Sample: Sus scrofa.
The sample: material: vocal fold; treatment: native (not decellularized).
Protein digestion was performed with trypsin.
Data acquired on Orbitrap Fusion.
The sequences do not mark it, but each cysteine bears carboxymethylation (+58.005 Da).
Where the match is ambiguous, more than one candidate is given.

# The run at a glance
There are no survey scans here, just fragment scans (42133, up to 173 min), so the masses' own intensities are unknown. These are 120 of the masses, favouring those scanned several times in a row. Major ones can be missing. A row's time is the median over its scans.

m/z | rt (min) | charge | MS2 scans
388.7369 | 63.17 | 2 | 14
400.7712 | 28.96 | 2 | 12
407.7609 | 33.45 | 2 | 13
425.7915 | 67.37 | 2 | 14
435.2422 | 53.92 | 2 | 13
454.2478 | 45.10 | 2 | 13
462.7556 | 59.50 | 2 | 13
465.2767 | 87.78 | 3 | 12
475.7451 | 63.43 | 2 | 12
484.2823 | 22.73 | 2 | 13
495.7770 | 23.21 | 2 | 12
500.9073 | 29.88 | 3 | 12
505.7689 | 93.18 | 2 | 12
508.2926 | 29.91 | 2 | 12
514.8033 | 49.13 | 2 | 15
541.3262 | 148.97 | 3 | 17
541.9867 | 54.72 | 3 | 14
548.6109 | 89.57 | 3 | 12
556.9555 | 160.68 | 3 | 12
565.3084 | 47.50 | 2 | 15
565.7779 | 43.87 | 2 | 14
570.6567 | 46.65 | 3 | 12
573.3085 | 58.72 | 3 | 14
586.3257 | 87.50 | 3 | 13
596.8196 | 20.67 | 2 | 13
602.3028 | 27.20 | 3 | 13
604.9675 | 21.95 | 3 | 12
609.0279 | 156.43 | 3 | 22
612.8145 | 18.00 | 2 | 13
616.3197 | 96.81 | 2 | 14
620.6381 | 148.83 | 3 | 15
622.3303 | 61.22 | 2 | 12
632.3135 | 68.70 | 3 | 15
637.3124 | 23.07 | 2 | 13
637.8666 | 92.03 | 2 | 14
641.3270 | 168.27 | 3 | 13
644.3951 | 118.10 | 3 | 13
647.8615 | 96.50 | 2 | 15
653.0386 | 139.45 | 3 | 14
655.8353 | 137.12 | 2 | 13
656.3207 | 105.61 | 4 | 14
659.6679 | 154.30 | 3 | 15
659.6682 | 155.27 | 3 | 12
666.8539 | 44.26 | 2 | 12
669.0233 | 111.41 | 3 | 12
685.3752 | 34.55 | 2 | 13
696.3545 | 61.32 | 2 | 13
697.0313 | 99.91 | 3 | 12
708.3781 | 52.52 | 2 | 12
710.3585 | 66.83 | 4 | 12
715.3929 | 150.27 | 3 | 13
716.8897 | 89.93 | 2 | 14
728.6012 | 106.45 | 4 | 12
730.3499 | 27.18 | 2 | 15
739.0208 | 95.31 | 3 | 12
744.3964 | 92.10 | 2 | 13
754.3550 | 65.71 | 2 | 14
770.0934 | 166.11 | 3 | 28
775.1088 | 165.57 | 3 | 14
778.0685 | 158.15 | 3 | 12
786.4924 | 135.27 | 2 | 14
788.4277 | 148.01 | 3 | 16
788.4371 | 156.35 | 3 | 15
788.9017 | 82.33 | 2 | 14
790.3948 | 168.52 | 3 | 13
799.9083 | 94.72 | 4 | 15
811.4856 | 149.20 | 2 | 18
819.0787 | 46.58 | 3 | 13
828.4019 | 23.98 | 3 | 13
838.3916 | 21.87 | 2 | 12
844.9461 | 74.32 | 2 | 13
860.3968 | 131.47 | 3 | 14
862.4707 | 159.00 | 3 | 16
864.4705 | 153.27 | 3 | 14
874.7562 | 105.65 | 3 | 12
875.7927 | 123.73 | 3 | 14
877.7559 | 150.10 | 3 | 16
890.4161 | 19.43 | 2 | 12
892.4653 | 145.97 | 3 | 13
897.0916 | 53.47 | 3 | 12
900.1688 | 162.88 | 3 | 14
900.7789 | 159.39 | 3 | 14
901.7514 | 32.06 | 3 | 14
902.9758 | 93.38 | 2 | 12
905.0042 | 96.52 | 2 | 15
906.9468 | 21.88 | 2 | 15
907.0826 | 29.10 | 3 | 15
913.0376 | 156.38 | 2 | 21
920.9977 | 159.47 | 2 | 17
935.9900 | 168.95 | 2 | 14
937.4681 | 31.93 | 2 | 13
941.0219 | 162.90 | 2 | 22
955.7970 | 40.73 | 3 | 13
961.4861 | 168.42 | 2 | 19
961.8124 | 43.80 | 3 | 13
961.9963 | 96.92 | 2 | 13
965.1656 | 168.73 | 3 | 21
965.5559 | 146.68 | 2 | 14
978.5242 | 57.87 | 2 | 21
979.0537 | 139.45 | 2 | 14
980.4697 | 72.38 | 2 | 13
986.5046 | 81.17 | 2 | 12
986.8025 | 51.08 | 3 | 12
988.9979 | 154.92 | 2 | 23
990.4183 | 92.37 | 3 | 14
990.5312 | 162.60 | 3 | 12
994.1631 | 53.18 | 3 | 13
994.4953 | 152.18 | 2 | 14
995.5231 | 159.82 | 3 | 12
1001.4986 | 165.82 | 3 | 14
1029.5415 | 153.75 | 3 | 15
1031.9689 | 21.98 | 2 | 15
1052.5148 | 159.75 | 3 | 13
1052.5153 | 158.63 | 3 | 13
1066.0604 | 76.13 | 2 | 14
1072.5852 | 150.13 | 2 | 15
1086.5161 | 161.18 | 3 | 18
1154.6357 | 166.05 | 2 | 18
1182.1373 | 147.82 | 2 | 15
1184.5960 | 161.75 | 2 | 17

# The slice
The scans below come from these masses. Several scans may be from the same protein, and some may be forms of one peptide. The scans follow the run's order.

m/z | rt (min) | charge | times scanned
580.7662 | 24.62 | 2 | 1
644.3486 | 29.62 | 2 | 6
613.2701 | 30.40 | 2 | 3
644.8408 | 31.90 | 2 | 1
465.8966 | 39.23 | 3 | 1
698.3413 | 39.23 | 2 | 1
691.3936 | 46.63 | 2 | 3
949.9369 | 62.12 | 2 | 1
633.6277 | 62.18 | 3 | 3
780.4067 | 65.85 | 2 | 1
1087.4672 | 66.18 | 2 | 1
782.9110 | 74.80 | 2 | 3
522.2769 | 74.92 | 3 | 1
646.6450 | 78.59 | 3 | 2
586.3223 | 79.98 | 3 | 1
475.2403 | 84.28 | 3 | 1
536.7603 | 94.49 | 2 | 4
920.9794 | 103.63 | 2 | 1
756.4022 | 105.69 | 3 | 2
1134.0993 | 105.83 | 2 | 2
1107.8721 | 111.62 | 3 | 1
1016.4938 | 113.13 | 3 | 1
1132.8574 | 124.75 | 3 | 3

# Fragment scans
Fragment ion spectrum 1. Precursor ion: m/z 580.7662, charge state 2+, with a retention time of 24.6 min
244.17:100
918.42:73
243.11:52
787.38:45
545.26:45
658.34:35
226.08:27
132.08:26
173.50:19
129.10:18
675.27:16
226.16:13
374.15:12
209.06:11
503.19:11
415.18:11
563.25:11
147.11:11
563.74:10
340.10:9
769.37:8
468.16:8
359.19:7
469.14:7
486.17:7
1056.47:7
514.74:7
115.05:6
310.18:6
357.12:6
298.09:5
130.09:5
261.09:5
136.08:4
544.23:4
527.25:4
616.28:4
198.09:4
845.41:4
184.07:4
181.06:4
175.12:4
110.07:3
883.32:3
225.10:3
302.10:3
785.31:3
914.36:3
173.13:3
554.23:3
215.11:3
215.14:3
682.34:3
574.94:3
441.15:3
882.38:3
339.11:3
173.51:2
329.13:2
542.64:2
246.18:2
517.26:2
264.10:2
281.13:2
First choice: NQMEIGEDPK [confident]
Peak labels: 147.11 y1; 244.17 y2; 359.19 y3; 545.26 y5; 658.34 y6; 787.38 y7; 918.42 y8; 243.11 b2; 374.15 b3; 503.19 b4; 616.28 b5; 129.10 y1-H2O; 130.09 y1-NH3; 226.16 y2-H2O; 527.25 y5-H2O; 769.37 y7-H2O; 514.74 y9-H2O 2+; 225.10 b2-H2O; 226.08 b2-NH3; 357.12 b3-NH3; 486.17 b4-NH3; 785.31 b7-NH3; 215.11 a2; 261.09 int(ME); 302.10 int(GED); 415.18 int(IGED)

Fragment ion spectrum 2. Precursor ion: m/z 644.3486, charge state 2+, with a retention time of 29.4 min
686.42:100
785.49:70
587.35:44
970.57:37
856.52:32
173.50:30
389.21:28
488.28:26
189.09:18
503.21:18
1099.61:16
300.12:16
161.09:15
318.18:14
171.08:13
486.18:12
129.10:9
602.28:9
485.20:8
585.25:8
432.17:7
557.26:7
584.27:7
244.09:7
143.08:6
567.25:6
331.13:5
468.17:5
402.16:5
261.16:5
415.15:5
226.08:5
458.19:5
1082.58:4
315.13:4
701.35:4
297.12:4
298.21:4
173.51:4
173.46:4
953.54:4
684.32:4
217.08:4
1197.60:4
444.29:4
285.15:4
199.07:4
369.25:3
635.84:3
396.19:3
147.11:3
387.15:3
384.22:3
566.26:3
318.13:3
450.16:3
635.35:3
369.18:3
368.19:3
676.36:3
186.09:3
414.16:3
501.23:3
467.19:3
First choice: TSENAVVVVAGNK [confident]
Peak labels: 147.11 y1; 261.16 y2; 318.18 y3; 389.21 y4; 488.28 y5; 587.35 y6; 686.42 y7; 785.49 y8; 856.52 y9; 970.57 y10; 1099.61 y11; 189.09 b2; 318.13 b3; 432.17 b4; 503.21 b5; 602.28 b6; 701.35 b7; 129.10 y1-H2O; 953.54 y10-NH3; 1082.58 y11-NH3; 171.08 b2-H2O; 300.12 b3-H2O; 414.16 b4-H2O; 415.15 b4-NH3; 485.20 b5-H2O; 486.18 b5-NH3; 584.27 b6-H2O; 585.25 b6-NH3; 684.32 b7-NH3; 161.09 a2; 635.35 prec-H2O 2+; 635.84 prec-NH3 2+; 186.09 int(NA); 199.07 int(SE-H2O); 217.08 int(SE); 226.08 int(EN-H2O); 244.09 int(EN); 285.15 int(NAV); 297.12 int(ENA-H2O); 298.21 int(VVV); 315.13 int(ENA); 331.13 int(SEN); 369.25 int(AVVV); 384.22 int(NAVV); 402.16 int(SENA)

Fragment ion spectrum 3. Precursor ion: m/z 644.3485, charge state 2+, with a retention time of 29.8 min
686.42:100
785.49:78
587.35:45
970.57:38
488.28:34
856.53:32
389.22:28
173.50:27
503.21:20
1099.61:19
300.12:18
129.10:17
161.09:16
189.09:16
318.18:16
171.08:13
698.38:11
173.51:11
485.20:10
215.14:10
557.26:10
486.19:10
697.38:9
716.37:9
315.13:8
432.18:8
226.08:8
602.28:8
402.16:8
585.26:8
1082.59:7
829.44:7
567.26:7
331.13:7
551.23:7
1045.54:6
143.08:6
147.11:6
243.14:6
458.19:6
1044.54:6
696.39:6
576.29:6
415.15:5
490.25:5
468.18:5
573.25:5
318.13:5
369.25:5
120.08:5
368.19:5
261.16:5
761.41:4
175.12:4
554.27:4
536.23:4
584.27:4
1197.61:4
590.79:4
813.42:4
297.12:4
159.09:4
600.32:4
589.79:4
The same precursor as scan 2 and at about the same time. Recurring here: that scan's y4, y5, y6, y7, y8, y9, y10 and y11.
First choice: TSENAVVVVAGNK [confident]
Peak labels: 147.11 y1; 261.16 y2; 318.18 y3; 389.22 y4; 488.28 y5; 587.35 y6; 686.42 y7; 785.49 y8; 856.53 y9; 970.57 y10; 1099.61 y11; 189.09 b2; 318.13 b3; 432.18 b4; 503.21 b5; 602.28 b6; 129.10 y1-H2O; 1082.59 y11-NH3; 171.08 b2-H2O; 300.12 b3-H2O; 415.15 b4-NH3; 485.20 b5-H2O; 486.19 b5-NH3; 584.27 b6-H2O; 161.09 a2; 297.12 int(ENA-H2O); 315.13 int(ENA); 331.13 int(SEN); 369.25 int(AVVV); 402.16 int(SENA)

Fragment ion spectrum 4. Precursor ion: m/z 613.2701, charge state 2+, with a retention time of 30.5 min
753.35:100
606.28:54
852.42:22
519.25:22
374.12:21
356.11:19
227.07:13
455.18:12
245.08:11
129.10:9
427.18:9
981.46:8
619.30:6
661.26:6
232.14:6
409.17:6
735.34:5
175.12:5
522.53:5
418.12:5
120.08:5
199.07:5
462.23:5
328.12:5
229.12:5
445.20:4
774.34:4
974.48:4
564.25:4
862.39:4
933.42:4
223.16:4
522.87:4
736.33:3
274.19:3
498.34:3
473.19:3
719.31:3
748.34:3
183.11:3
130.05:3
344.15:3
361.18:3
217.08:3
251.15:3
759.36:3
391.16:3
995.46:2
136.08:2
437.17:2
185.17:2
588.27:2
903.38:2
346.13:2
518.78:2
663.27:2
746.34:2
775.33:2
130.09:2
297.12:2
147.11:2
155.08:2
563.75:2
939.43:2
First choice: EDEVFSGTEGR [confident]
Peak labels: 175.12 y1; 232.14 y2; 361.18 y3; 462.23 y4; 519.25 y5; 606.28 y6; 753.35 y7; 852.42 y8; 981.46 y9; 245.08 b2; 374.12 b3; 473.19 b4; 588.27 y6-H2O; 735.34 y7-H2O; 736.33 y7-NH3; 227.07 b2-H2O; 356.11 b3-H2O; 455.18 b4-H2O; 217.08 a2; 346.13 a3; 445.20 a4; 229.12 int(EV); 120.08 imm(F)

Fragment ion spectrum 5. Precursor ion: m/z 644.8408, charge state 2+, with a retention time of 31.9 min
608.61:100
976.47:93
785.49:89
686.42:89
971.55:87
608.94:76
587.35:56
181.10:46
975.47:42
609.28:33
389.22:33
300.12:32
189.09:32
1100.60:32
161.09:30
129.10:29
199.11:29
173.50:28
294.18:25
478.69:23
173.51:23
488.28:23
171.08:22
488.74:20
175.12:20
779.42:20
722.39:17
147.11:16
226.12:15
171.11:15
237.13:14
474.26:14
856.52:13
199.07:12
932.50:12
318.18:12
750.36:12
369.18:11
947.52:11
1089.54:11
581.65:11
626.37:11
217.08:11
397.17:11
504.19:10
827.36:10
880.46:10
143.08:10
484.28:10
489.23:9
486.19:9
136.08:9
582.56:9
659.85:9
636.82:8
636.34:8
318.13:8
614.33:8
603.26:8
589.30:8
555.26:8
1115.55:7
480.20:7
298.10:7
Relative to scan 2, the neutral mass is about 0.98 Da heavier. The peaks in common include scan 2's y1, y3, y4, y5, y6, y7, y8 and y9. Shifted by that mass: scan 2's b5 to 504.19, b6 to 603.26, y10 to 971.55, y11 to 1100.60.
First choice: TSEN[+0.9840]AVVVVAGNK [confident]
Peak labels: 147.11 y1; 318.18 y3; 389.22 y4; 488.28 y5; 587.35 y6; 294.18 y6 2+; 686.42 y7; 785.49 y8; 856.52 y9; 971.55 y10; 1100.60 y11; 189.09 b2; 318.13 b3; 504.19 b5; 603.26 b6; 129.10 y1-H2O; 171.08 b2-H2O; 300.12 b3-H2O; 486.19 b5-H2O; 161.09 a2; 636.34 prec-NH3 2+; 171.11 int(AV); 199.07 int(SE-H2O); 217.08 int(SE)

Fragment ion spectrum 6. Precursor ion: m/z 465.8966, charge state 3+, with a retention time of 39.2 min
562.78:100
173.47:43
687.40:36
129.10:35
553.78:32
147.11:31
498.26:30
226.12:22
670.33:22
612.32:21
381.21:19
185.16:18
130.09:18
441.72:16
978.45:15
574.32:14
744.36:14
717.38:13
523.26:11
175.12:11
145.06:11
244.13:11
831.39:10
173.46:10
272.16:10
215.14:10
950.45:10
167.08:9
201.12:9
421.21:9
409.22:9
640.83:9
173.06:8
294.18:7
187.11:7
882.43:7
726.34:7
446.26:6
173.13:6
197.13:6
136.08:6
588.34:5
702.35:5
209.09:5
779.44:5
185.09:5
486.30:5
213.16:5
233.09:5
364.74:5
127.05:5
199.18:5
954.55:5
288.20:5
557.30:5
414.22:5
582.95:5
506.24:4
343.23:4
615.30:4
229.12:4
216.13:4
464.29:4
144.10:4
First choice: DGVELTREDSFK [confident]
Peak labels: 147.11 y1; 294.18 y2; 381.21 y3; 882.43 y7; 441.72 y7 2+; 498.26 y8 2+; 562.78 y9 2+; 612.32 y10 2+; 640.83 y11 2+; 173.06 b2; 615.30 b6; 129.10 y1-H2O; 130.09 y1-NH3; 553.78 y9-H2O 2+; 145.06 a2; 244.13 a3; 197.13 int(LT-H2O); 201.12 int(VE-CO); 215.14 int(LT); 229.12 int(VE)

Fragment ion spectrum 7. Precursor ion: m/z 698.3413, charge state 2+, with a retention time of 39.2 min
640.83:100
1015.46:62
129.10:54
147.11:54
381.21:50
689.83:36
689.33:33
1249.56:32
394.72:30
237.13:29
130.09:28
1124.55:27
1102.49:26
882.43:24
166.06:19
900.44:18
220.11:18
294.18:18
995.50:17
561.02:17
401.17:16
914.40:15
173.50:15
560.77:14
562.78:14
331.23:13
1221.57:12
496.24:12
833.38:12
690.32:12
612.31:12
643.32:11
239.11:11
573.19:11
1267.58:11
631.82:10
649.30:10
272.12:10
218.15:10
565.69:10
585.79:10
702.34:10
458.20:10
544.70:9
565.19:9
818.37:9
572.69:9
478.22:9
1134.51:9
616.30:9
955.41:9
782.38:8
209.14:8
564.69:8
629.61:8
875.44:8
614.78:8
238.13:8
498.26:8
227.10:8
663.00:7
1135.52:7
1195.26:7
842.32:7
The same neutral mass as scan 6, in a different charge state and at about the same time. Recurring here: that scan's y1, y2, y3, y7, y8 2+, y9 2+, y10 2+ and y11 2+.
First choice: DGVELTREDSFK [confident]
Peak labels: 147.11 y1; 294.18 y2; 381.21 y3; 496.24 y4; 882.43 y7; 995.50 y8; 498.26 y8 2+; 1124.55 y9; 562.78 y9 2+; 612.31 y10 2+; 640.83 y11 2+; 272.12 b3; 401.17 b4; 900.44 b8; 1015.46 b9; 1102.49 b10; 1249.56 b11; 129.10 y1-H2O; 130.09 y1-NH3; 478.22 y4-H2O; 631.82 y11-H2O 2+; 1221.57 a11; 689.33 prec-H2O 2+; 689.83 prec-NH3 2+

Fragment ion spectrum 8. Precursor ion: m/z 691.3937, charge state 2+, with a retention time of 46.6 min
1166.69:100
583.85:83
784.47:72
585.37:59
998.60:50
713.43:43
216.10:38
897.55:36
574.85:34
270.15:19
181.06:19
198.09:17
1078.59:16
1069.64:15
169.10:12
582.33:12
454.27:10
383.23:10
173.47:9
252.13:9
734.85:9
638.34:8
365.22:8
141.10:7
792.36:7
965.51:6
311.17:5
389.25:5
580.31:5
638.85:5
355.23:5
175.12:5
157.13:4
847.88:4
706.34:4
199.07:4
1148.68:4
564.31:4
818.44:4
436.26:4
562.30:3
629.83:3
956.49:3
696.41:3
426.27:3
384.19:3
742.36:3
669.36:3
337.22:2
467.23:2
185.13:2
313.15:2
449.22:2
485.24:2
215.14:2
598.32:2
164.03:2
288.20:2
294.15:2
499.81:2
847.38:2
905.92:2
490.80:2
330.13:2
First choice: SQPATLAQPVTIR [confident]
Peak labels: 175.12 y1; 288.20 y2; 389.25 y3; 585.37 y5; 713.43 y6; 784.47 y7; 897.55 y8; 998.60 y9; 499.81 y9 2+; 1069.64 y10; 1166.69 y11; 583.85 y11 2+; 216.10 b2; 313.15 b3; 384.19 b4; 485.24 b5; 598.32 b6; 669.36 b7; 696.41 y6-NH3; 490.80 y9-H2O 2+; 1148.68 y11-H2O; 574.85 y11-H2O 2+; 198.09 b2-H2O; 199.07 b2-NH3; 467.23 b5-H2O; 580.31 b6-H2O; 141.10 int(PA-CO); 157.13 int(LA-CO); 169.10 int(PA); 185.13 int(LA); 215.14 int(TL); 252.13 int(PAT-H2O); 270.15 int(PAT); 383.23 int(PATL); 454.27 int(PATLA); 582.33 int(PATLAQ)

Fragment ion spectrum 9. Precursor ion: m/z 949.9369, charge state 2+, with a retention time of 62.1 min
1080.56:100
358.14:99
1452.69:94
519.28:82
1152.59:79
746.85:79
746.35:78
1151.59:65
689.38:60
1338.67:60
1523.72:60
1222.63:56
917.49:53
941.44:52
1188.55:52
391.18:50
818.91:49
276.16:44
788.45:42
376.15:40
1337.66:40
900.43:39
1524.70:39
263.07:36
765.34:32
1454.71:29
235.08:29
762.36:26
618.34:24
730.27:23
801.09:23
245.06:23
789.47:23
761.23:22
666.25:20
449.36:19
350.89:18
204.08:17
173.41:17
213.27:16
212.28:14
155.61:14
First choice: CTLADDAAYEVAVKDEK [confident]
Peak labels: 276.16 y2; 391.18 y3; 519.28 y4; 618.34 y5; 689.38 y6; 788.45 y7; 917.49 y8; 1080.56 y9; 1151.59 y10; 1222.63 y11; 1337.66 y12; 1452.69 y13; 1523.72 y14; 762.36 y14 2+; 818.91 y15 2+; 263.07 b2; 376.15 b3; 245.06 b2-H2O; 358.14 b3-H2O; 730.27 b7-H2O; 235.08 a2; 1152.59 y10 isotope; 1338.67 y12 isotope

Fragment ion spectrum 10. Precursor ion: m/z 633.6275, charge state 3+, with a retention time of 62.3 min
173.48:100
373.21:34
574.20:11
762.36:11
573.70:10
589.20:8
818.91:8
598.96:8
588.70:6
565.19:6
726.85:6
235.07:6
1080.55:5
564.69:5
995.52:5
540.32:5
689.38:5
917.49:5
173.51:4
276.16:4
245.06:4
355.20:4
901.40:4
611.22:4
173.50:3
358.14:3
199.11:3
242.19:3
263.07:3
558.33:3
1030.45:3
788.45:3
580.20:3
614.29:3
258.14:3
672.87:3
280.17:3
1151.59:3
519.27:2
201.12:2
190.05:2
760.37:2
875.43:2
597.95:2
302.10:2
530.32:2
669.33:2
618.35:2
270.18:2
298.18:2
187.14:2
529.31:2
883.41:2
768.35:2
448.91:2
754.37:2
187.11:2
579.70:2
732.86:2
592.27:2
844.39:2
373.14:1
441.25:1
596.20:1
The same neutral mass as scan 9, at another charge and at about the same time. The peaks in common include scan 9's y5, y6, y7, y8, y9, y10, y14 2+ and y15 2+.
First choice: CTLADDAAYEVAVKDEK [confident]
Peak labels: 276.16 y2; 519.27 y4; 618.35 y5; 689.38 y6; 788.45 y7; 917.49 y8; 1080.55 y9; 1151.59 y10; 669.33 y12 2+; 726.85 y13 2+; 762.36 y14 2+; 818.91 y15 2+; 263.07 b2; 258.14 y2-H2O; 245.06 b2-H2O; 358.14 b3-H2O; 235.07 a2; 270.18 int(VAV); 302.10 int(ADD); 373.14 int(ADDA)

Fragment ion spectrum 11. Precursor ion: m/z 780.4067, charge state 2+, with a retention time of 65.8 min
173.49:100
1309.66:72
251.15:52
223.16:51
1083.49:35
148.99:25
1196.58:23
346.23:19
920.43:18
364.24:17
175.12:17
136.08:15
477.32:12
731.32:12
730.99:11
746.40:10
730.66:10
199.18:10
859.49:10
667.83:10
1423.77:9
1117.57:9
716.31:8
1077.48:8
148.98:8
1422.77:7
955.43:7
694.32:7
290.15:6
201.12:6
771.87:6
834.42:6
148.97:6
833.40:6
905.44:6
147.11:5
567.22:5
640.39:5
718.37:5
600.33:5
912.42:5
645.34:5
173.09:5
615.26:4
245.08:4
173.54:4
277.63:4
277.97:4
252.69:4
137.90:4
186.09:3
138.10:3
First choice: HILIYSDVSLEDR [confident]
Peak labels: 175.12 y1; 290.15 y2; 718.37 y6; 833.40 y7; 920.43 y8; 1083.49 y9; 1196.58 y10; 1309.66 y11; 1422.77 y12; 251.15 b2; 364.24 b3; 477.32 b4; 640.39 b5; 346.23 b3-H2O; 223.16 a2; 201.12 int(SL); 245.08 int(ED); 136.08 imm(Y); 1423.77 y12 isotope

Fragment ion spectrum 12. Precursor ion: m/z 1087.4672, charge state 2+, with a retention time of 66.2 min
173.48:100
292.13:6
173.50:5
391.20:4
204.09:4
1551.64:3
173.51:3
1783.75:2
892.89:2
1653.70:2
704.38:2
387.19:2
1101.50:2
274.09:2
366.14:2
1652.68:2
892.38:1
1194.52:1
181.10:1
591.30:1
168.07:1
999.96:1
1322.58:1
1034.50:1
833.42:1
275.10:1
First choice: YQVMTN[+0.9840]GGQCEAELSVEEK [probable]
Peak labels: 591.30 y5; 704.38 y6; 833.42 y7; 1194.52 y10; 1322.58 y11; 1551.64 y14; 1652.68 y15; 1783.75 y16; 892.38 y16 2+; 292.13 b2; 391.20 b3; 387.19 y3-H2O; 275.10 b2-NH3

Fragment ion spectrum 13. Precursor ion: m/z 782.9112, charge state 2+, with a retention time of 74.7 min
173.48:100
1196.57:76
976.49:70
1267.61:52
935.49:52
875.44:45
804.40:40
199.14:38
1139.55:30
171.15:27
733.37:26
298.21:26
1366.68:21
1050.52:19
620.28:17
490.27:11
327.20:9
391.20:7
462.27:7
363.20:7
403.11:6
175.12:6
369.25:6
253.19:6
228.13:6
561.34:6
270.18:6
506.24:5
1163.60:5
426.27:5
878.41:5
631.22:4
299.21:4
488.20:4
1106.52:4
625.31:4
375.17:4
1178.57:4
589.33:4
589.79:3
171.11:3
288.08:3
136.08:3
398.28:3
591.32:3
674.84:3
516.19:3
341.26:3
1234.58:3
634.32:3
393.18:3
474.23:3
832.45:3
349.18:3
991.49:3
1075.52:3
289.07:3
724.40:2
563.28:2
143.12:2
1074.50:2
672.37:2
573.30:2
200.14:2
First choice: VVVAGYTAALNCAVR [confident]
Peak labels: 175.12 y1; 506.24 y4; 620.28 y5; 733.37 y6; 804.40 y7; 875.44 y8; 976.49 y9; 1139.55 y10; 1196.57 y11; 1267.61 y12; 1366.68 y13; 199.14 b2; 298.21 b3; 369.25 b4; 426.27 b5; 589.33 b6; 832.45 b9; 1178.57 y11-H2O; 589.79 y11-H2O 2+; 625.31 y12-H2O 2+; 674.84 y13-H2O 2+; 672.37 b7-H2O; 171.15 a2; 341.26 a4; 398.28 a5; 561.34 a6; 143.12 int(VA-CO); 171.11 int(VA); 228.13 int(LN); 270.18 int(VVA); 327.20 int(VVAG); 391.20 int(VAGY); 393.18 int(AGYT); 136.08 imm(Y); 200.14 b2 isotope

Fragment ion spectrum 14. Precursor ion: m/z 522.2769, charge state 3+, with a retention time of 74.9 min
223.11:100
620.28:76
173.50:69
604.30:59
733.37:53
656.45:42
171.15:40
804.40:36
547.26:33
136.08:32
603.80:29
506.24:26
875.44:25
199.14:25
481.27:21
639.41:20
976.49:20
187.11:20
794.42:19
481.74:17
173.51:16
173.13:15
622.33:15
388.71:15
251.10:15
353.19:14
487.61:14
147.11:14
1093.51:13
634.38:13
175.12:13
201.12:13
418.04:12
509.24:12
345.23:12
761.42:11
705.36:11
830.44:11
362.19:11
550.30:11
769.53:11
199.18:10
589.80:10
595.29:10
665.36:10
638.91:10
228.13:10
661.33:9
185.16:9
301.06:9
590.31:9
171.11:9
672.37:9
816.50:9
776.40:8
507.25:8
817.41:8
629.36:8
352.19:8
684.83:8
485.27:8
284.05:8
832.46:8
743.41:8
Same neutral mass as scan 13, at another charge and at about the same time. The peaks in common include scan 13's b9, y1, y4, y5, y6, y7, y8 and y9.
First choice: VVVAGYTAALNCAVR [confident]
Peak labels: 175.12 y1; 345.23 y3; 506.24 y4; 620.28 y5; 733.37 y6; 804.40 y7; 875.44 y8; 976.49 y9; 199.14 b2; 761.42 b8; 832.46 b9; 672.37 b7-H2O; 743.41 b8-H2O; 171.15 a2; 228.13 int(VAG); 136.08 imm(Y)

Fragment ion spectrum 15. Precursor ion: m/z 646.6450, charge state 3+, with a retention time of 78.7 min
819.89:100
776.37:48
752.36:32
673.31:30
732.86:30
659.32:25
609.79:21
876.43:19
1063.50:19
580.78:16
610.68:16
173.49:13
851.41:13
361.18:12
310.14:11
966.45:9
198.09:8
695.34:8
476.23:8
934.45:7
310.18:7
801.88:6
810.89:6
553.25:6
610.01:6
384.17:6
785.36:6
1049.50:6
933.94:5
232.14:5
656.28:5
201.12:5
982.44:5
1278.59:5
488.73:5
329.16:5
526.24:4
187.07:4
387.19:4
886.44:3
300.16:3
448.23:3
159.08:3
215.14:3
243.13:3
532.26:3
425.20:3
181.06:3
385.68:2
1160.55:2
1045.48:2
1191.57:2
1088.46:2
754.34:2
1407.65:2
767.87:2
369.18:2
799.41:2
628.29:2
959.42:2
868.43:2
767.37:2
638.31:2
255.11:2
First choice: ADISSFVIESAERGDEGR [confident]
Peak labels: 232.14 y2; 361.18 y3; 488.73 y9 2+; 553.25 y10 2+; 609.79 y11 2+; 659.32 y12 2+; 732.86 y13 2+; 776.37 y14 2+; 819.89 y15 2+; 876.43 y16 2+; 933.94 y17 2+; 187.07 b2; 300.16 b3; 387.19 b4; 959.42 y9-NH3; 1088.46 y10-NH3; 767.37 y14-H2O 2+; 767.87 y14-NH3 2+; 810.89 y15-H2O 2+; 369.18 b4-H2O; 159.08 a2; 201.12 int(IS); 215.14 int(IE-CO); 243.13 int(IE); 934.45 y17 2+ isotope

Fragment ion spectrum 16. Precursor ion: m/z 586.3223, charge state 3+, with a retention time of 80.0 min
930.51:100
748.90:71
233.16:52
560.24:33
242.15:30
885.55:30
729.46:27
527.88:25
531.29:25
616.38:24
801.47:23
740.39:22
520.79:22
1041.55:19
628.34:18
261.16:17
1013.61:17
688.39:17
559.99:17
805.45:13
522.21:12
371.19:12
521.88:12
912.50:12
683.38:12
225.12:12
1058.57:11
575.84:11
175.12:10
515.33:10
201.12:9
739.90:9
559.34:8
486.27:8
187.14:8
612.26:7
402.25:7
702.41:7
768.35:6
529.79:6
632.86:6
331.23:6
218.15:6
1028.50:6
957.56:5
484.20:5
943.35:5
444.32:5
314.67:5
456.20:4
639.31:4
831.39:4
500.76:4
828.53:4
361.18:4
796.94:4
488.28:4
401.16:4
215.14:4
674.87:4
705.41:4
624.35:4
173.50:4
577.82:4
First choice: FLMTNHQGVLTLNIR [confident]
Peak labels: 175.12 y1; 402.25 y3; 515.33 y4; 616.38 y5; 729.46 y6; 828.53 y7; 885.55 y8; 1013.61 y9; 575.84 y10 2+; 632.86 y11 2+; 683.38 y12 2+; 748.90 y13 2+; 805.45 y14 2+; 261.16 b2; 1028.50 b9; 624.35 y11-NH3 2+; 674.87 y12-NH3 2+; 739.90 y13-H2O 2+; 740.39 y13-NH3 2+; 796.94 y14-NH3 2+; 233.16 a2; 484.20 int(MTNH)

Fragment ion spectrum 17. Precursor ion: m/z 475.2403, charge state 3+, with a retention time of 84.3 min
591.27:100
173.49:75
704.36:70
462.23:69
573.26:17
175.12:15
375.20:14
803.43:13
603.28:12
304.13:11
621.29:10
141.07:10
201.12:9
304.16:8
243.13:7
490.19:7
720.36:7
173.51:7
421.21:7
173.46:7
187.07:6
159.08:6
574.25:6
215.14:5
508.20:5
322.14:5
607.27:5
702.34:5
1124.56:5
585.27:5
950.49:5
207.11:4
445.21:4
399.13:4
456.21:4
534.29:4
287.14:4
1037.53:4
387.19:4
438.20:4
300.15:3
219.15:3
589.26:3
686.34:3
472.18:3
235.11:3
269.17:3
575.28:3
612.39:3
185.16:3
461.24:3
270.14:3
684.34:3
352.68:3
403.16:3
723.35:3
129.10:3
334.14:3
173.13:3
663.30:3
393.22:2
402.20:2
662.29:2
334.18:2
Compared with scan 15, the neutral mass is about 514.21 Da lighter. Recurring here: scan 15's b2, b3 and b4. Moved by the same mass, divided by the ion's charge: that scan's y11 2+ to 352.68 (y6 2+ here).
First choice: ADISSFVIESAER [confident]
Peak labels: 175.12 y1; 304.16 y2; 375.20 y3; 462.23 y4; 591.27 y5; 704.36 y6; 352.68 y6 2+; 803.43 y7; 950.49 y8; 1037.53 y9; 1124.56 y10; 187.07 b2; 300.15 b3; 387.19 b4; 621.29 b6; 720.36 b7; 287.14 y2-NH3; 445.21 y4-NH3; 573.26 y5-H2O; 686.34 y6-H2O; 456.21 b5-H2O; 603.28 b6-H2O; 702.34 b7-H2O; 159.08 a2; 173.13 int(IS-CO); 201.12 int(IS); 207.11 int(SF-CO); 215.14 int(IE-CO); 235.11 int(SF); 243.13 int(IE); 304.13 int(SSF-H2O); 322.14 int(SSF); 334.18 int(SFV); 421.21 int(SSFV)

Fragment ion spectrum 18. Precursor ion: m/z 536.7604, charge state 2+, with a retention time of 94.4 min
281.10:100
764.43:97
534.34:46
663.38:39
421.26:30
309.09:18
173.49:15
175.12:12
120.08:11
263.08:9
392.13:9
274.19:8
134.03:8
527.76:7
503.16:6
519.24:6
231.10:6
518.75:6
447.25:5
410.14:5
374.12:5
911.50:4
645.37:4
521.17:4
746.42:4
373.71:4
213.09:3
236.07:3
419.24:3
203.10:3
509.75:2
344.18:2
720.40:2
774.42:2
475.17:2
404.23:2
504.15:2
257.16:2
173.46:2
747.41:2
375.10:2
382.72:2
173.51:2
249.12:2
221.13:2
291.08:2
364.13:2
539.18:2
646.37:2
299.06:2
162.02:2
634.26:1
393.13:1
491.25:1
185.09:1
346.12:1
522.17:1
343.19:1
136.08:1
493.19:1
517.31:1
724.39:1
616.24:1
First choice: CFTELFVR [confident]
Peak labels: 175.12 y1; 274.19 y2; 421.26 y3; 534.34 y4; 663.38 y5; 764.43 y6; 382.72 y6 2+; 911.50 y7; 309.09 b2; 410.14 b3; 539.18 b4; 257.16 y2-NH3; 404.23 y3-NH3; 517.31 y4-NH3; 645.37 y5-H2O; 746.42 y6-H2O; 373.71 y6-H2O 2+; 447.25 y7-H2O 2+; 291.08 b2-H2O; 392.13 b3-H2O; 521.17 b4-H2O; 634.26 b5-H2O; 134.03 a1; 281.10 a2; 527.76 prec-H2O 2+; 203.10 int(TE-CO); 213.09 int(TE-H2O); 221.13 int(FT-CO); 231.10 int(TE); 249.12 int(FT); 344.18 int(TEL); 491.25 int(FTEL); 120.08 imm(F)

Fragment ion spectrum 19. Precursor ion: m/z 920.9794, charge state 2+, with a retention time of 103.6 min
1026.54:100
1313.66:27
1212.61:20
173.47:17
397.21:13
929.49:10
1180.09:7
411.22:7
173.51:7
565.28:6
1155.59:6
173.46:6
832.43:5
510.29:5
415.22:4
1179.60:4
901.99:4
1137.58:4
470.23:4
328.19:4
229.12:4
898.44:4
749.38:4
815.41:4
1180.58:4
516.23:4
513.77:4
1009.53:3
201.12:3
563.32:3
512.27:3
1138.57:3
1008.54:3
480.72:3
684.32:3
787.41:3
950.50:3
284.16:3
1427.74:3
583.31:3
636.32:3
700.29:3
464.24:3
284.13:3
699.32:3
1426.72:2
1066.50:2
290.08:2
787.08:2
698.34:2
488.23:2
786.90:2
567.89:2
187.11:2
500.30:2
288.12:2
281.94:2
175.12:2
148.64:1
First choice: LDVSITGEPPPVATWMK [confident]
Peak labels: 464.24 y3; 565.28 y4; 636.32 y5; 832.43 y7; 929.49 y8; 1026.54 y9; 513.77 y9 2+; 1155.59 y10; 1212.61 y11; 1313.66 y12; 1426.72 y13; 229.12 b2; 328.19 b3; 415.22 b4; 815.41 b8; 1009.53 b10; 1008.54 y9-H2O; 1137.58 y10-H2O; 1138.57 y10-NH3; 397.21 b4-H2O; 510.29 b5-H2O; 201.12 a2; 187.11 int(VS); 284.13 int(GEP); 288.12 int(TGE); 563.32 int(PPPVAT)

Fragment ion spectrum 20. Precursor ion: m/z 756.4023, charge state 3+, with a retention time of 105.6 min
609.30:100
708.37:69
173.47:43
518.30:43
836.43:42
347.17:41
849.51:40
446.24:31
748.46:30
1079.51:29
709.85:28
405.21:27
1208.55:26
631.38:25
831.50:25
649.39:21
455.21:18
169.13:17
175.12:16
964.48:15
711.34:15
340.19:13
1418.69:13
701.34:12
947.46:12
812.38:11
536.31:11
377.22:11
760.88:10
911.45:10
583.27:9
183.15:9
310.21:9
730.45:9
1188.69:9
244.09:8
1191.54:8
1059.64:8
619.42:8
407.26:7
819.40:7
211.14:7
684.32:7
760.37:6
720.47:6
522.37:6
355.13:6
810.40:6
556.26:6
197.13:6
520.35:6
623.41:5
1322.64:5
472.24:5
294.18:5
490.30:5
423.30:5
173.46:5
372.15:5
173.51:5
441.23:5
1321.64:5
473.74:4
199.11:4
First choice: EPPVLIVTPLEDQQVYVGDR [confident]
Peak labels: 175.12 y1; 347.17 y3; 446.24 y4; 609.30 y5; 708.37 y6; 836.43 y7; 964.48 y8; 1079.51 y9; 1208.55 y10; 1321.64 y11; 1418.69 y12; 709.85 y12 2+; 760.37 y13 2+; 536.31 b5; 649.39 b6; 748.46 b7; 849.51 b8; 1059.64 b10; 1188.69 b11; 819.40 y7-NH3; 947.46 y8-NH3; 473.74 y8-H2O 2+; 701.34 y12-NH3 2+; 405.21 b4-H2O; 518.30 b5-H2O; 631.38 b6-H2O; 730.45 b7-H2O; 831.50 b8-H2O; 199.11 a2; 720.47 a7; 169.13 int(PV-CO); 183.15 int(PL-CO); 197.13 int(PV); 211.14 int(PL); 244.09 int(DQ); 294.18 int(PPV); 310.21 int(PVL); 340.19 int(PLE); 372.15 int(DQQ); 407.26 int(PPVL); 423.30 int(PVLI); 441.23 int(TPLE); 455.21 int(PLED); 520.35 int(PPVLI); 522.37 int(PVLIV); 583.27 int(PLEDQ); 619.42 int(PPVLIV); 623.41 int(PVLIVT); 760.88 y13 2+ isotope; 1322.64 y11 isotope

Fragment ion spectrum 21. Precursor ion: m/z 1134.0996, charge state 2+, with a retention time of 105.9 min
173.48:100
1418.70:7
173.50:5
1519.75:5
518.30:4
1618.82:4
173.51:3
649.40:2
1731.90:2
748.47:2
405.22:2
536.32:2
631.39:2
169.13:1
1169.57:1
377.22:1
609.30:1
The same neutral mass as scan 20, at another charge and at about the same time. Recurring here: scan 20's b5, b6, b7, y5 and y12.
First choice: EPPVLIVTPLEDQQVYVGDR [probable]
Peak labels: 609.30 y5; 1418.70 y12; 1519.75 y13; 1618.82 y14; 1731.90 y15; 536.32 b5; 649.40 b6; 748.47 b7; 405.22 b4-H2O; 518.30 b5-H2O; 631.39 b6-H2O

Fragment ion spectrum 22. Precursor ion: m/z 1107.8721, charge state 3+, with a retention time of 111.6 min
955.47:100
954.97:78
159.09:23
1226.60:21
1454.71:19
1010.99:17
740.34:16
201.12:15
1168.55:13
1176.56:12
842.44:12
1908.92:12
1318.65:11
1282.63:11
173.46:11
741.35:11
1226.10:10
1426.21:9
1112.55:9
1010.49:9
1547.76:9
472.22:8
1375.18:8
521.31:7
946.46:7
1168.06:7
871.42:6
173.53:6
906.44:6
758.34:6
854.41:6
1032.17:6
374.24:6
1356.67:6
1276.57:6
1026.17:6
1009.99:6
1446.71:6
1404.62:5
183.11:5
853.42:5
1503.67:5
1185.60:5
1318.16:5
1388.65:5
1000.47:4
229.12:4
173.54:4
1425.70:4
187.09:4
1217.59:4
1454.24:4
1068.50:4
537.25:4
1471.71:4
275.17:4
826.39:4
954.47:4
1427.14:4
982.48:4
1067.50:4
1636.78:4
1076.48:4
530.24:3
First choice: EVWGTNALVEWQPPKDDGNTEITGYFVQK [confident]
Peak labels: 275.17 y2; 374.24 y3; 521.31 y4; 842.44 y7; 1185.60 y10; 1356.67 y12; 1471.71 y13; 906.44 y16 2+; 1908.92 y17; 954.97 y17 2+; 1176.56 y20 2+; 1226.10 y21 2+; 1282.63 y22 2+; 1318.16 y23 2+; 1375.18 y24 2+; 1425.70 y25 2+; 229.12 b2; 472.22 b4; 758.34 b7; 871.42 b8; 946.46 y17-NH3 2+; 1009.99 y18-H2O 2+; 1010.49 y18-NH3 2+; 1168.06 y20-NH3 2+; 1217.59 y21-NH3 2+; 740.34 b7-H2O; 853.42 b8-H2O; 854.41 b8-NH3; 201.12 a2; 159.09 imm(W); 955.47 y17 2+ isotope; 1010.99 y18-NH3 2+ isotope; 1226.60 y21 2+ isotope; 1318.65 y23 2+ isotope; 1426.21 y25 2+ isotope

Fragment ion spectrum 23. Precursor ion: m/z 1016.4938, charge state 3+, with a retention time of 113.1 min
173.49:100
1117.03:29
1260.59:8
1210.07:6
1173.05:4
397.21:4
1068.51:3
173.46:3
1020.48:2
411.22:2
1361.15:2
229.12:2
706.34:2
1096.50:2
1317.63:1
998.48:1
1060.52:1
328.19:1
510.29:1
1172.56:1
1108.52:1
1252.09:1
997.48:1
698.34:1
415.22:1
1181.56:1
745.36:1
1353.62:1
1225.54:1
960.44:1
Compared with scan 19, the neutral mass is about 1206.52 Da heavier. Shared peaks include that scan's b2, b3 and b4. Shifted by that mass, divided by the ion's charge: scan 19's y9 2+ to 1117.03 (y20 2+ here).
First choice: LDVSITGEPPPVATWMKEDEVFSGTEGR [probable]
Peak labels: 1096.50 y10; 1225.54 y11; 1353.62 y12; 1068.51 y19 2+; 1117.03 y20 2+; 1181.56 y21 2+; 1210.07 y22 2+; 1260.59 y23 2+; 229.12 b2; 328.19 b3; 415.22 b4; 1108.52 y20-NH3 2+; 1172.56 y21-H2O 2+; 1173.05 y21-NH3 2+; 1252.09 y23-NH3 2+; 397.21 b4-H2O; 510.29 b5-H2O

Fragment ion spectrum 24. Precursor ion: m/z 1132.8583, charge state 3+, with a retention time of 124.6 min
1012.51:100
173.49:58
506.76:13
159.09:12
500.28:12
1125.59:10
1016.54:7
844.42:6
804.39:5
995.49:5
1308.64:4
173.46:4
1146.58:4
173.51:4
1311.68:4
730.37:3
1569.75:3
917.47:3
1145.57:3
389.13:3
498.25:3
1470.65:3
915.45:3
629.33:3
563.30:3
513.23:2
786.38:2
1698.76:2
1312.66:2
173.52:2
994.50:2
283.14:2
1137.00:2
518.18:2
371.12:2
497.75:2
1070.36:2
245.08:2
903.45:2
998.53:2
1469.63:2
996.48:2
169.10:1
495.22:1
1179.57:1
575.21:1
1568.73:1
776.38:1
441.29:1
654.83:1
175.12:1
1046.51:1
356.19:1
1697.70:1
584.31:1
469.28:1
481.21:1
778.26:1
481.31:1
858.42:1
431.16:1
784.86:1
First choice: IGAGGIDGYLVEYCVEGSDEWIPANTEPVER [confident]
Peak labels: 175.12 y1; 500.28 y4; 629.33 y5; 730.37 y6; 844.42 y7; 915.45 y8; 1012.51 y9; 506.76 y9 2+; 1125.59 y10; 563.30 y10 2+; 1311.68 y11; 356.19 b5; 469.28 b6; 584.31 b7; 804.39 b9; 917.47 b10; 1016.54 b11; 1145.57 b12; 1308.64 b13; 1568.73 b15; 994.50 y9-H2O; 995.49 y9-NH3; 497.75 y9-H2O 2+; 498.25 y9-NH3 2+; 786.38 b9-H2O; 998.53 b11-H2O; 169.10 int(PA); 245.08 int(DE); 283.14 int(PAN); 389.13 int(EGSD); 431.16 int(DEW); 513.23 int(PANTE); 159.09 imm(W); 1146.58 b12 isotope

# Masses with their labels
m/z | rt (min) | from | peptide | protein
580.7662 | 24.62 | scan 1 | NQMEIGEDPK | Myosin-binding protein C, fast-type (A0A8D1L1H3)
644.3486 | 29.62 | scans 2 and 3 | TSENAVVVVAGNK | Myosin-binding protein C, fast-type (A0A8D1L1H3)
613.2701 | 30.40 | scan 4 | EDEVFSGTEGR | Myosin-binding protein C, fast-type (A0A8D1L1H3)
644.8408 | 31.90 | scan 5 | TSEN[+0.9840]AVVVVAGNK | Myosin-binding protein C, fast-type (A0A8D1L1H3)
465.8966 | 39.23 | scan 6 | DGVELTREDSFK | Myosin-binding protein C, fast-type (A0A8D1L1H3)
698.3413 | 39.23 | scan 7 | DGVELTREDSFK | Myosin-binding protein C, fast-type (A0A8D1L1H3)
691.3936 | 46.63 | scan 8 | SQPATLAQPVTIR | Myosin-binding protein C, fast-type (A0A8D1L1H3)
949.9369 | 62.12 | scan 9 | CTLADDAAYEVAVKDEK | Myosin-binding protein C, fast-type (A0A8D1L1H3)
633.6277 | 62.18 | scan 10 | CTLADDAAYEVAVKDEK | Myosin-binding protein C, fast-type (A0A8D1L1H3)
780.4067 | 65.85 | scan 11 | HILIYSDVSLEDR | Myosin-binding protein C, fast-type (A0A8D1L1H3)
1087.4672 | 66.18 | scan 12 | YQVMTN[+0.9840]GGQCEAELSVEEK | Myosin-binding protein C, fast-type (A0A8D1L1H3)
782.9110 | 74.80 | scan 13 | VVVAGYTAALNCAVR | Myosin-binding protein C, fast-type (A0A8D1L1H3)
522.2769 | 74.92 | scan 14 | VVVAGYTAALNCAVR | Myosin-binding protein C, fast-type (A0A8D1L1H3)
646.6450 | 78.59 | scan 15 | ADISSFVIESAERGDEGR | Myosin-binding protein C, fast-type (A0A8D1L1H3)
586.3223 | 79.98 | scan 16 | FLMTNHQGVLTLNIR | Myosin-binding protein C, fast-type (A0A8D1L1H3)
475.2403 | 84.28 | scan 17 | ADISSFVIESAER | Myosin-binding protein C, fast-type (A0A8D1L1H3)
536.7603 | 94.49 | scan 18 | CFTELFVR | Myosin-binding protein C, fast-type (A0A8D1L1H3)
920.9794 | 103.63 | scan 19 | LDVSITGEPPPVATWMK | Myosin-binding protein C, fast-type (A0A8D1L1H3)
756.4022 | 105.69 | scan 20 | EPPVLIVTPLEDQQVYVGDR | Myosin-binding protein C, fast-type (A0A8D1L1H3)
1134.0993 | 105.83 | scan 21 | EPPVLIVTPLEDQQVYVGDR | Myosin-binding protein C, fast-type (A0A8D1L1H3)
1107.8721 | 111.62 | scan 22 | EVWGTNALVEWQPPKDDGNTEITGYFVQK | Myosin-binding protein C, fast-type (A0A8D1L1H3)
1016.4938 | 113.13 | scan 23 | LDVSITGEPPPVATWMKEDEVFSGTEGR | Myosin-binding protein C, fast-type (A0A8D1L1H3)
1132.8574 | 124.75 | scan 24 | IGAGGIDGYLVEYCVEGSDEWIPANTEPVER | Myosin-binding protein C, fast-type (A0A8D1L1H3)

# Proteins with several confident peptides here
- Scans 1, 2, 3, 4, 5, 6, 7, 8, 9, 10, 11, 12, 13, 14, 15, 16, 17, 18, 19, 20, 21, 22, 23 and 24: 18 peptides of Myosin-binding protein C, fast-type (A0A8D1L1H3). These scans cover residues 297-341, 360-371, 383-395, 398-416, 528-540, 543-570, 577-594, 742-772, 799-811, 922-950, 1037-1051 and 1063-1087 of its 1190 residues.